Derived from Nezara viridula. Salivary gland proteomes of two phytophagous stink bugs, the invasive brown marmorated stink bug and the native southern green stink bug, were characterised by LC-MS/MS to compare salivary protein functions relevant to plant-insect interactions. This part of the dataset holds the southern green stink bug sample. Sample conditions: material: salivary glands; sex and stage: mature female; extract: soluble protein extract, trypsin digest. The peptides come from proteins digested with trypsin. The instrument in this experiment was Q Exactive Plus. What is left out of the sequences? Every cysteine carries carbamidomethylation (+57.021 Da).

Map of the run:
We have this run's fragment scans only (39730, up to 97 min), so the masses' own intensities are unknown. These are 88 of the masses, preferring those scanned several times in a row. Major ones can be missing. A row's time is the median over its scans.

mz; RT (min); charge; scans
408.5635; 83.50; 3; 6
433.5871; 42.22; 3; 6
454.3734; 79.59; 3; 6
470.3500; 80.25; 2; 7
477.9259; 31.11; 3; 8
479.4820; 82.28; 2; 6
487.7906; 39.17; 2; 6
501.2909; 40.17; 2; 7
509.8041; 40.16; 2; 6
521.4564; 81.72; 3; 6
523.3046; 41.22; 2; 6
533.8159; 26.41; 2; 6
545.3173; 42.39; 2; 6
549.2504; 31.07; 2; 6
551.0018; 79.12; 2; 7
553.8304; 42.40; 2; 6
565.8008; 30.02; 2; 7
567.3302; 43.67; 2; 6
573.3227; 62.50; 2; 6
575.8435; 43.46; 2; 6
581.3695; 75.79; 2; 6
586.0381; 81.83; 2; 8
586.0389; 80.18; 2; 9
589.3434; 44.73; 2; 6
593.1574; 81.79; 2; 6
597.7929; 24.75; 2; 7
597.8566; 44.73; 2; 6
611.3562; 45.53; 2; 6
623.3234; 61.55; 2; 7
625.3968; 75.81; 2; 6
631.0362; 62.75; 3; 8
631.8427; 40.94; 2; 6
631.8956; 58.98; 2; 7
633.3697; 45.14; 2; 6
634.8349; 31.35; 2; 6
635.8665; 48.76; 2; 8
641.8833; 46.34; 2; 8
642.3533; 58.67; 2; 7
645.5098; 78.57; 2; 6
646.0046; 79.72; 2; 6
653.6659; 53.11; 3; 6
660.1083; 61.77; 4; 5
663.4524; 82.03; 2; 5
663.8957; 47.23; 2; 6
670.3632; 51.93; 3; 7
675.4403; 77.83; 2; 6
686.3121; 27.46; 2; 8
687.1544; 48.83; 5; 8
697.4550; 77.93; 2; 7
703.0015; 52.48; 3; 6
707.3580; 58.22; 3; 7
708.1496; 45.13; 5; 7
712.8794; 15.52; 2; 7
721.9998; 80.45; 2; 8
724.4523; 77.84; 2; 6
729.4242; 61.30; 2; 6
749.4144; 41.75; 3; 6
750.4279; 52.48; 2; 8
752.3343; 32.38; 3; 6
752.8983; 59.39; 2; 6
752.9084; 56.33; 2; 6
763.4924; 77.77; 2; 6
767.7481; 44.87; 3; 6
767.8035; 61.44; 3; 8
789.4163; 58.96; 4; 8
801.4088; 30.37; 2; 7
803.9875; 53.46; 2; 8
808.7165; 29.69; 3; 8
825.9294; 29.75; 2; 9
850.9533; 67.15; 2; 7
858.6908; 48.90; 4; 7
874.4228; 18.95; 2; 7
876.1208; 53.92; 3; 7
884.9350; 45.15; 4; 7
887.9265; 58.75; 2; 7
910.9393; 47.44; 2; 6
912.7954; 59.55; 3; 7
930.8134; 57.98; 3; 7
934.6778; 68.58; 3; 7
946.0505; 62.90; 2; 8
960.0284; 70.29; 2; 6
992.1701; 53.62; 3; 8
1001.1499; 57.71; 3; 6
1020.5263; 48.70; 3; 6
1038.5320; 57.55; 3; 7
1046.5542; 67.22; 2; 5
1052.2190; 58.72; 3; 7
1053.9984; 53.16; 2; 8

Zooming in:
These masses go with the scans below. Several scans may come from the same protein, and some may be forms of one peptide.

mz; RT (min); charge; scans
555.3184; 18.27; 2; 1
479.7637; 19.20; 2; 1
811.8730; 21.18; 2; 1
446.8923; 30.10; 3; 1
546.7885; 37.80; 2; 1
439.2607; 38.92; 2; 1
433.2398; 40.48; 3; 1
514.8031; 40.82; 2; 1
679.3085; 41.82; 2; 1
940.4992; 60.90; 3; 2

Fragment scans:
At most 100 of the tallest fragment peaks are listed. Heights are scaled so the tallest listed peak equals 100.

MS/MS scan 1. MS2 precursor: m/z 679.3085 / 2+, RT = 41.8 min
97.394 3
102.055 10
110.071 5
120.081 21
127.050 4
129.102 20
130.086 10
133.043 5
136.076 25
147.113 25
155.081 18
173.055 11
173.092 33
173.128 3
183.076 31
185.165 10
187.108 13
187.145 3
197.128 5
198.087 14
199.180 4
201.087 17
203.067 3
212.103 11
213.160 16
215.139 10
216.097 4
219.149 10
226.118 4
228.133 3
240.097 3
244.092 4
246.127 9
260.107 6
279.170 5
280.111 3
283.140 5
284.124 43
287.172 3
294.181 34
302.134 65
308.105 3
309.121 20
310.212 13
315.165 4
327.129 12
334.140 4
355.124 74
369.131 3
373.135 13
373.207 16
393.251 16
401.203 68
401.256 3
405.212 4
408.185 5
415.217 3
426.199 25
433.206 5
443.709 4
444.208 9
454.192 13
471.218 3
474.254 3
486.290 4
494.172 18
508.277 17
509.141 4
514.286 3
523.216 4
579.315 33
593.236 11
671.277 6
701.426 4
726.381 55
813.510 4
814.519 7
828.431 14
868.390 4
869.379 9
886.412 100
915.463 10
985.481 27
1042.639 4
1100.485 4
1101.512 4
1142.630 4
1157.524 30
Identified fragments:
| m/z | ion |
|---|---|
| 886.412 | y7+ |
| 355.124 | b4-H2O+ |
| 726.381 | y6+ |
| 294.181 | y2+ |
| 173.092 | a2+ |
| 579.315 | y5+ |
| 183.076 | b2-H2O+ |
| 1157.524 | y10+ |
| 985.481 | y8+ |
| 147.113 | y1+ |
| 120.081 | F immonium |
| 129.102 | y1-H2O+ |
| 494.172 | int(CFAD) |
| 508.277 | y4+ |
| 201.087 | b2+ |
| 393.251 | y3+ |
| 373.135 | b4+ |
| 454.192 | b5-H2O+ |
| 173.055 | int(GD) |
| 130.086 | y1-NH3+ |
| 102.055 | a1+ |
| 869.379 | y7-NH3+ |
| 260.107 | int(VC) |
| 133.043 | C(cam) immonium |
| 433.206 | int(FADV) |
| 244.092 | int(AGD) |
| 334.140 | int(FAD) |
| 443.709 | y7++ |
| 308.105 | int(CF) |
| 280.111 | int(CF-CO) |
| 240.097 | b3-H2O+ |
ID: EAGDVCFADVFK, probability 99%
Source protein: RRM domain-containing protein (NEZAVI_LOCUS3460, A0A9P0H0A3)

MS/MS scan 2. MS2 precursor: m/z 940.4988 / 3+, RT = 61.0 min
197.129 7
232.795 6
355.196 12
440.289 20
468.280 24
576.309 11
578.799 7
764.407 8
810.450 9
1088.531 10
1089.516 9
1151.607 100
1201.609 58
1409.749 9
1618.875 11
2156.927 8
Identified fragments:
| m/z | ion |
|---|---|
| 1151.607 | y10+ |
| 1201.609 | b10+ |
| 468.280 | int(PLSGL) |
| 355.196 | int(PLSG) |
| 576.309 | y10++ |
| 1618.875 | y15+ |
| 1088.531 | b9+ |
| 197.129 | int(PV) |
ID: LPDQDKDYLIPLSGLPVSTYWSALK, probability 60%
Source protein: Probable glycerol kinase (NEZAVI_LOCUS2559, A0A9P0GXM5), if the peptide is right

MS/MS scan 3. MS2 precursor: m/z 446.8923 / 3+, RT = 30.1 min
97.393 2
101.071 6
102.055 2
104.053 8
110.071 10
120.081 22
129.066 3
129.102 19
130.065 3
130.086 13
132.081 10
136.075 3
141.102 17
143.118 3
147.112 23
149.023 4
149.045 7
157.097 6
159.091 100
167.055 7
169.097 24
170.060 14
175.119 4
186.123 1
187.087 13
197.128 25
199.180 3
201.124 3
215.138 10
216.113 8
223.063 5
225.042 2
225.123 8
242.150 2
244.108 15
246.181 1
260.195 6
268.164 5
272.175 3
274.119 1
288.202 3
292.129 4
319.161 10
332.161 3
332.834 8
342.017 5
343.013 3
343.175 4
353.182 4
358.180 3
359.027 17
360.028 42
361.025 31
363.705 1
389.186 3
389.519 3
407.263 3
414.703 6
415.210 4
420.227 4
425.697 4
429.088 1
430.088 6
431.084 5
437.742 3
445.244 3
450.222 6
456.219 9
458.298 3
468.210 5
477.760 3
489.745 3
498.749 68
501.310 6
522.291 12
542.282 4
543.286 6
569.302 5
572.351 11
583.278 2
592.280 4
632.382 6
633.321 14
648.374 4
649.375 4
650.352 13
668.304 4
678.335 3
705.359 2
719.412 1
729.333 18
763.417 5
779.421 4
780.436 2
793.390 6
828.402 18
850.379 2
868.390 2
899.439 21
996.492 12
Identified fragments:
| m/z | ion |
|---|---|
| 159.091 | W immonium |
| 498.749 | y9++ |
| 147.112 | y1+ |
| 899.439 | y8+ |
| 129.102 | a2+ |
| 828.402 | y7+ |
| 729.333 | y6+ |
| 130.086 | y1-NH3+ |
| 996.492 | y9+ |
| 110.071 | H immonium |
| 319.161 | y3+ |
| 456.219 | y4+ |
| 332.834 | y9+++ |
| 414.703 | y7++ |
| 157.097 | b2+ |
| 450.222 | y8++ |
| 569.302 | y5+ |
| 268.164 | int(PAV) |
| 343.175 | b3+ |
| 678.335 | int(PAVCIH) |
| 489.745 | y9-H2O++ |
| 583.278 | y10-NH3++ |
ID: VGWPAVCIHGDK, probability 99%
Source protein: RNA helicase (NEZAVI_LOCUS9646, A0A9P0HEB9)

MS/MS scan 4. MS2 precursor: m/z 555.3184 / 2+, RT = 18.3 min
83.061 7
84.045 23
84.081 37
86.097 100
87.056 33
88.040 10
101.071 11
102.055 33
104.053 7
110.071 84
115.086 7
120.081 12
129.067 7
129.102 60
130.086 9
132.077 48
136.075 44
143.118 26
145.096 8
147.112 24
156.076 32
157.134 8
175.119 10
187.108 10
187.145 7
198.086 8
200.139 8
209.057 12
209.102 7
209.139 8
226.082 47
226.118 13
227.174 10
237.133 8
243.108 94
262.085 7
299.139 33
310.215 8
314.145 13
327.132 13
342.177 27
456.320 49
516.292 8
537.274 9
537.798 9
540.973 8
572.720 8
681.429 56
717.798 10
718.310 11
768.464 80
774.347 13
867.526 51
Identified fragments:
| m/z | ion |
|---|---|
| 86.097 | L/I immonium |
| 243.108 | b2+ |
| 768.464 | y7+ |
| 129.102 | y1-H2O+ |
| 681.429 | y6+ |
| 867.526 | y8+ |
| 456.320 | y4+ |
| 226.082 | b2-NH3+ |
| 84.081 | K-NH3 immonium |
| 87.056 | a1+ |
| 342.177 | b3+ |
| 147.112 | y1+ |
| 84.045 | Q-NH3 immonium |
| 226.118 | int(PQ) |
| 101.071 | Q immonium |
| 187.108 | int(VS) |
| 130.086 | y1-NH3+ |
| 310.215 | int(PIV) |
ID: NQVSPQPIVK, probability 99%
Source protein: non-specific serine/threonine protein kinase (NEZAVI_LOCUS4182, A0A9P0H4F1)

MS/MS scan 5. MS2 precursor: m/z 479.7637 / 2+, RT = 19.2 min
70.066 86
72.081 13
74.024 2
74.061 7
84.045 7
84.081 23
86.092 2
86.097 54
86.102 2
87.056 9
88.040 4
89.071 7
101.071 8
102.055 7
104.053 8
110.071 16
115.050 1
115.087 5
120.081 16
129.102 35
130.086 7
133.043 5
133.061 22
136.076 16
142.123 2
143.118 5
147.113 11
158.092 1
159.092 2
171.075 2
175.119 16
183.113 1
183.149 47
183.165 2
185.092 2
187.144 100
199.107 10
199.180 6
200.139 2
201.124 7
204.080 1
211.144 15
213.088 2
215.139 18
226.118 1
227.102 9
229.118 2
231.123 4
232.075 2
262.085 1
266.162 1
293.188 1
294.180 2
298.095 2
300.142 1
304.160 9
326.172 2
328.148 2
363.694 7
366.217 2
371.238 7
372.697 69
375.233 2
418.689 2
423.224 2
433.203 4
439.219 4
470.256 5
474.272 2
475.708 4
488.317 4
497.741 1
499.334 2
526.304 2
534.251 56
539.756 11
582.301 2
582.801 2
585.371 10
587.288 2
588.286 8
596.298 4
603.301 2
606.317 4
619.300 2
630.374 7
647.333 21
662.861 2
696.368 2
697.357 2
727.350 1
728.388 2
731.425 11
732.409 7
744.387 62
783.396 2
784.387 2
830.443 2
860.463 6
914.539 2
Identified fragments:
| m/z | ion |
|---|---|
| 187.144 | a2+ |
| 70.066 | P immonium |
| 372.697 | y6++ |
| 744.387 | y6+ |
| 534.251 | y4+ |
| 86.097 | L/I immonium |
| 183.149 | int(IP-CO) |
| 647.333 | y5+ |
| 215.139 | b2+ |
| 175.119 | y1+ |
| 211.144 | int(IP) |
| 304.160 | y2+ |
| 363.694 | y6-H2O++ |
| 74.061 | a1+ |
| 84.045 | E-H2O immonium |
| 102.055 | E immonium |
| 433.203 | y3+ |
| 294.180 | b3-H2O+ |
| 158.092 | y1-NH3+ |
ID: TIPITEER, probability 99%
Source protein: Probable glycerol kinase (NEZAVI_LOCUS2559, A0A9P0GXM5)

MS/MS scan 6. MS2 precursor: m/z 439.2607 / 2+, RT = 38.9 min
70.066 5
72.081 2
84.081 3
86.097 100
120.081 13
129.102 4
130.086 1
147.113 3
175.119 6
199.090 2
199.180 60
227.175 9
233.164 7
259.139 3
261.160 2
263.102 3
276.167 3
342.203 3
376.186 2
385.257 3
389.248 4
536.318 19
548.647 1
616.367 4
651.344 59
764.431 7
Identified fragments:
| m/z | ion |
|---|---|
| 86.097 | L/I immonium |
| 199.180 | a2+ |
| 651.344 | y5+ |
| 536.318 | y4+ |
| 120.081 | F immonium |
| 227.175 | b2+ |
| 764.431 | y6+ |
| 233.164 | int(FL-CO) |
| 175.119 | y1+ |
| 389.248 | y3+ |
| 259.139 | y2-NH3+ |
| 263.102 | int(DF) |
| 342.203 | b3+ |
| 276.167 | y2+ |
| 261.160 | int(FL) |
| 376.186 | int(IDF) |
ID: LIDFLTR, probability 99%
Source protein: RNA helicase (NEZAVI_LOCUS9646, A0A9P0HEB9)

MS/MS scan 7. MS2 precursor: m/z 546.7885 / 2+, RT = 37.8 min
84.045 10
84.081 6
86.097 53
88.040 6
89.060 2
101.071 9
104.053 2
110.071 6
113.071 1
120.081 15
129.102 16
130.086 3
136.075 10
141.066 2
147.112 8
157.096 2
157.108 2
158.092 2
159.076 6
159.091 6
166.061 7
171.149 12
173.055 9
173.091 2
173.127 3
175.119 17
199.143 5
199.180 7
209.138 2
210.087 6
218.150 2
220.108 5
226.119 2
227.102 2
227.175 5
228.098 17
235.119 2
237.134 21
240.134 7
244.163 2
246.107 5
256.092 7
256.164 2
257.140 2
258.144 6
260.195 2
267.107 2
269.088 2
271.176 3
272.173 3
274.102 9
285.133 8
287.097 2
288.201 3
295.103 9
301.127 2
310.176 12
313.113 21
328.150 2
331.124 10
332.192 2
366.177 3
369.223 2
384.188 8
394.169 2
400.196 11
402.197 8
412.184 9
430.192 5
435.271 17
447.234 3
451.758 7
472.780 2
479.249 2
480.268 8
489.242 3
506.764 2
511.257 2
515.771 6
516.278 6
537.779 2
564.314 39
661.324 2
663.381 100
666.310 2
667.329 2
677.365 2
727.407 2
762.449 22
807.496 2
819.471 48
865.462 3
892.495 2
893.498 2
Identified fragments:
| m/z | ion |
|---|---|
| 663.381 | y5+ |
| 86.097 | L/I immonium |
| 819.471 | y7+ |
| 564.314 | y4+ |
| 762.449 | y6+ |
| 313.113 | b4-H2O+ |
| 175.119 | y1+ |
| 435.271 | y3+ |
| 129.102 | int(GV-CO) |
| 120.081 | F immonium |
| 171.149 | int(VV-CO) |
| 84.045 | E-H2O immonium |
| 331.124 | b4+ |
| 412.184 | b5-H2O+ |
| 173.055 | b2+ |
| 274.102 | b3+ |
| 480.268 | y9-H2O++ |
| 402.197 | a5+ |
| 240.134 | int(TGV-H2O) |
| 451.758 | y8-H2O++ |
| 256.092 | b3-H2O+ |
| 258.144 | int(TGV) |
| 159.076 | int(GT) |
| 88.040 | a1+ |
| 430.192 | b5+ |
| 246.107 | a3+ |
| 199.143 | int(VV) |
| 288.201 | y2+ |
| 271.176 | y2-NH3+ |
| 141.066 | int(GT-H2O) |
| 537.779 | prec-H2O++ |
| 332.192 | y5++ |
| 157.096 | int(GV) |
| 158.092 | y1-NH3+ |
| 157.108 | y1-H2O+ |
| 256.164 | int(GVV) |
ID: DGTGVVEFLR, probability 99%
Source protein: RRM domain-containing protein (NEZAVI_LOCUS3460, A0A9P0H0A3)

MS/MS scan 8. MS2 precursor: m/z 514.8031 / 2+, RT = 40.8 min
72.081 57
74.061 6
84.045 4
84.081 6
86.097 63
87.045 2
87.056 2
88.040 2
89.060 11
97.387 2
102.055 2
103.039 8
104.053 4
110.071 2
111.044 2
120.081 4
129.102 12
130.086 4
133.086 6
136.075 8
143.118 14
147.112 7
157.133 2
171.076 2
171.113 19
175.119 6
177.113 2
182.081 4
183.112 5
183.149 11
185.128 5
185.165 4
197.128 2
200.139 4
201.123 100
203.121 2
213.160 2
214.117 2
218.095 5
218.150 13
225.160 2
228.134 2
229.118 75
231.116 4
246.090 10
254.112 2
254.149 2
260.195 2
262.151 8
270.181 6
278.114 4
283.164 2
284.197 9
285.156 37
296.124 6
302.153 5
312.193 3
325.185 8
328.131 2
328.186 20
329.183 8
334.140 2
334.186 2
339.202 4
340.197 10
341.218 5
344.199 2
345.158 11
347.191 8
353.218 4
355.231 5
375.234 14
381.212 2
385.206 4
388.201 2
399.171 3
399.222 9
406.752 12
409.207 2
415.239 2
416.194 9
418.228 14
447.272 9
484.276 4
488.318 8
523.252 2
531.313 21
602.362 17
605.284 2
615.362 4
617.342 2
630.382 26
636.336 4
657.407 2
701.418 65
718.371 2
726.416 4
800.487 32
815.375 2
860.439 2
Identified fragments:
| m/z | ion |
|---|---|
| 201.123 | a2+ |
| 229.118 | b2+ |
| 701.418 | y7+ |
| 86.097 | L/I immonium |
| 72.081 | V immonium |
| 800.487 | y8+ |
| 630.382 | y6+ |
| 531.313 | y5+ |
| 328.186 | b3+ |
| 171.113 | int(VA) |
| 418.228 | y4+ |
| 143.118 | int(VA-CO) |
| 218.150 | y2+ |
| 129.102 | y1-H2O+ |
| 284.197 | int(LVA) |
| 399.222 | b4+ |
| 329.183 | y3-H2O+ |
| 347.191 | y3+ |
| 147.112 | y1+ |
| 84.081 | K-NH3 immonium |
| 270.181 | int(VAV) |
| 355.231 | int(AVLA) |
| 185.128 | int(LA) |
| 185.165 | int(LV-CO) |
| 200.139 | y2-H2O+ |
| 84.045 | E-H2O immonium |
| 385.206 | int(LAEA) |
| 130.086 | y1-NH3+ |
| 381.212 | b4-H2O+ |
| 102.055 | E immonium |
| 88.040 | a1+ |
| 213.160 | int(LV) |
| 157.133 | int(LA-CO) |
ID: DLVAVLAEAK, probability 99%
Source protein: RNA helicase (NEZAVI_LOCUS9646, A0A9P0HEB9)

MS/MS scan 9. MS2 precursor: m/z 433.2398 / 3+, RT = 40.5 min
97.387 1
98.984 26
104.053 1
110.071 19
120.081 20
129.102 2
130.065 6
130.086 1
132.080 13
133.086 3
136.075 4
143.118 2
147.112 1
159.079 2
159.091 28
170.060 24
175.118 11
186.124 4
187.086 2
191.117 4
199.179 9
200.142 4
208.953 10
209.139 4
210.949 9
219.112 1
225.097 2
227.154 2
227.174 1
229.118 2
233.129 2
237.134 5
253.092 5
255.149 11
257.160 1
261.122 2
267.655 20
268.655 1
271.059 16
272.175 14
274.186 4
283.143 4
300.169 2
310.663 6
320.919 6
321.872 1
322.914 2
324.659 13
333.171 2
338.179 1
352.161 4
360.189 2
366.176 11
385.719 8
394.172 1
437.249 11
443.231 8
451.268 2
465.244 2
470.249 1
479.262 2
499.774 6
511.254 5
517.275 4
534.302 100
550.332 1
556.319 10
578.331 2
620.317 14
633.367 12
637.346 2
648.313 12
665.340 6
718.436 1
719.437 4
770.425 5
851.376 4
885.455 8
Identified fragments:
| m/z | ion |
|---|---|
| 534.302 | y4+ |
| 159.091 | W immonium |
| 267.655 | y4++ |
| 110.071 | H immonium |
| 272.175 | a2+ |
| 633.367 | y5+ |
| 175.118 | y1+ |
| 437.249 | y3+ |
| 366.176 | int(IDH) |
| 556.319 | y9++ |
| 199.179 | int(LI-CO) |
| 885.455 | y7+ |
| 443.231 | y7++ |
| 385.719 | y6++ |
| 499.774 | y8++ |
| 665.340 | b5+ |
| 253.092 | int(DH) |
| 770.425 | y6+ |
| 237.134 | int(HV) |
| 517.275 | y4-NH3+ |
| 352.161 | int(DHV) |
| 209.139 | int(HV-CO) |
| 136.075 | Y immonium |
| 274.186 | y2+ |
| 229.118 | int(ID) |
| 465.244 | int(IDHV) |
| 479.262 | int(LIDH) |
| 360.189 | int(VPY) |
| 637.346 | a5+ |
| 333.171 | b5++ |
| 261.122 | int(PY) |
| 225.097 | int(DH-CO) |
| 233.129 | int(PY-CO) |
| 300.169 | b2+ |
| 227.174 | int(LI) |
| 257.160 | y2-NH3+ |
ID: WLIDHVPYVR, probability 99%
Source protein: Probable glycerol kinase (NEZAVI_LOCUS2559, A0A9P0GXM5)

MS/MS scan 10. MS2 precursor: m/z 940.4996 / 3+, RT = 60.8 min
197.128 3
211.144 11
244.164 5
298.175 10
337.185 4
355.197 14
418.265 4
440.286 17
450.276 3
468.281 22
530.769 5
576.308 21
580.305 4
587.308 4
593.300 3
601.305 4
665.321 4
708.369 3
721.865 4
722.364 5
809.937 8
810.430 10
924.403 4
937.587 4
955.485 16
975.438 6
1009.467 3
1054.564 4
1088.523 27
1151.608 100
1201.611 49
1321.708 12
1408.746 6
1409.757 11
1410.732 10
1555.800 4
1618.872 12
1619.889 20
Identified fragments:
| m/z | ion |
|---|---|
| 1151.608 | y10+ |
| 1201.611 | b10+ |
| 1088.523 | b9+ |
| 468.281 | int(PLSGL) |
| 576.308 | y10++ |
| 1619.889 | y15+ iso1 |
| 955.485 | y8+ |
| 355.197 | int(PLSG) |
| 1321.708 | y12+ |
| 1618.872 | y15+ |
| 211.144 | b2+ |
| 298.175 | a3+ |
| 809.937 | y15++ |
| 1408.746 | y13+ |
| 975.438 | b8+ |
| 601.305 | b10++ |
| 1555.800 | b14+ |
| 1054.564 | y9+ |
| 418.265 | y4+ |
| 197.128 | int(PV) |
ID: LPDQDKDYLIPLSGLPVSTYWSALK, probability 90%
Source protein: Probable glycerol kinase (NEZAVI_LOCUS2559, A0A9P0GXM5)

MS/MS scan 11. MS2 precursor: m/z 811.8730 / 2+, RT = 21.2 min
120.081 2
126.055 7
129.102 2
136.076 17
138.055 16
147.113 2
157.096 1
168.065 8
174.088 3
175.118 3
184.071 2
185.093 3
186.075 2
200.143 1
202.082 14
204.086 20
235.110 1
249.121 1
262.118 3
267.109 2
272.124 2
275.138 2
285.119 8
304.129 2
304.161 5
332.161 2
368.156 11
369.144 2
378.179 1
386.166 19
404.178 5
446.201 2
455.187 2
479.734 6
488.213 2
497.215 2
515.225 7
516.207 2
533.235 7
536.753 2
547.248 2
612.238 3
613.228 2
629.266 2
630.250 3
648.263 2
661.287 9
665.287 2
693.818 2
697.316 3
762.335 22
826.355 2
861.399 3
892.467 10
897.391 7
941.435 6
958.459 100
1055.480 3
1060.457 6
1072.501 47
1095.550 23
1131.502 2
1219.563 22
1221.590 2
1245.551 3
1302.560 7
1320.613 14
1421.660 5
Identified fragments:
| m/z | ion |
|---|---|
| 958.459 | y8+ |
| 1072.501 | y9+ |
| 1219.563 | y10+ |
| 762.335 | b7+ |
| 386.166 | b4-H2O+ |
| 1320.613 | y11+ |
| 202.082 | b2+ |
| 661.287 | y5+ |
| 285.119 | b3-H2O+ |
| 1302.560 | b12-NH3+ |
| 533.235 | b5-H2O+ |
| 941.435 | y8-NH3+ |
| 479.734 | y8++ |
| 404.178 | b4+ |
| 1421.660 | y12+ |
| 304.161 | y2+ |
| 861.399 | b8+ |
| 175.118 | y1+ |
| 262.118 | int(FN) |
| 174.088 | a2+ |
| 1055.480 | y9-NH3+ |
| 547.248 | y4+ |
| 120.081 | F immonium |
| 536.753 | y9++ |
| 665.287 | b6+ |
| 184.071 | b2-H2O+ |
| 648.263 | b6-NH3+ |
| 275.138 | a3+ |
| 249.121 | int(TF) |
ID: NSTTFNPVTNNEER, probability 99%
Source protein: Probable glycerol kinase (NEZAVI_LOCUS2559, A0A9P0GXM5)

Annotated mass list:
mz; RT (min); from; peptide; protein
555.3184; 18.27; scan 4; NQVSPQPIVK; non-specific serine/threonine protein kinase (A0A9P0H4F1)
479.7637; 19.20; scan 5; TIPITEER; Probable glycerol kinase (A0A9P0GXM5)
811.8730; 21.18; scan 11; NSTTFNPVTNNEER; Probable glycerol kinase (A0A9P0GXM5)
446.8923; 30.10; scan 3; VGWPAVCIHGDK; RNA helicase (A0A9P0HEB9)
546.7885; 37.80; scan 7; DGTGVVEFLR; RRM domain-containing protein (A0A9P0H0A3)
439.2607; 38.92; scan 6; LIDFLTR; RNA helicase (A0A9P0HEB9)
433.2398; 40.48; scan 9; WLIDHVPYVR; Probable glycerol kinase (A0A9P0GXM5)
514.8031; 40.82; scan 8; DLVAVLAEAK; RNA helicase (A0A9P0HEB9)
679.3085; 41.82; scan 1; EAGDVCFADVFK; RRM domain-containing protein (A0A9P0H0A3)
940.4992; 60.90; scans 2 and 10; LPDQDKDYLIPLSGLPVSTYWSALK; Probable glycerol kinase (A0A9P0GXM5)

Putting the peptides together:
- Scans 1 and 7: 2 peptides of RRM domain-containing protein (NEZAVI_LOCUS3460, A0A9P0H0A3). These scans cover residues 134-155 of its 247 residues.
- Scans 3, 6 and 8: 3 peptides of RNA helicase (NEZAVI_LOCUS9646, A0A9P0HEB9). These scans cover residues 238-244, 374-385 and 465-474 of its 540 residues.
- Scans 5, 9, 10 and 11: 4 peptides of Probable glycerol kinase (NEZAVI_LOCUS2559, A0A9P0GXM5). These scans cover residues 130-154, 157-166, 485-498 and 521-528 of its 561 residues. Scan 2 may belong here too.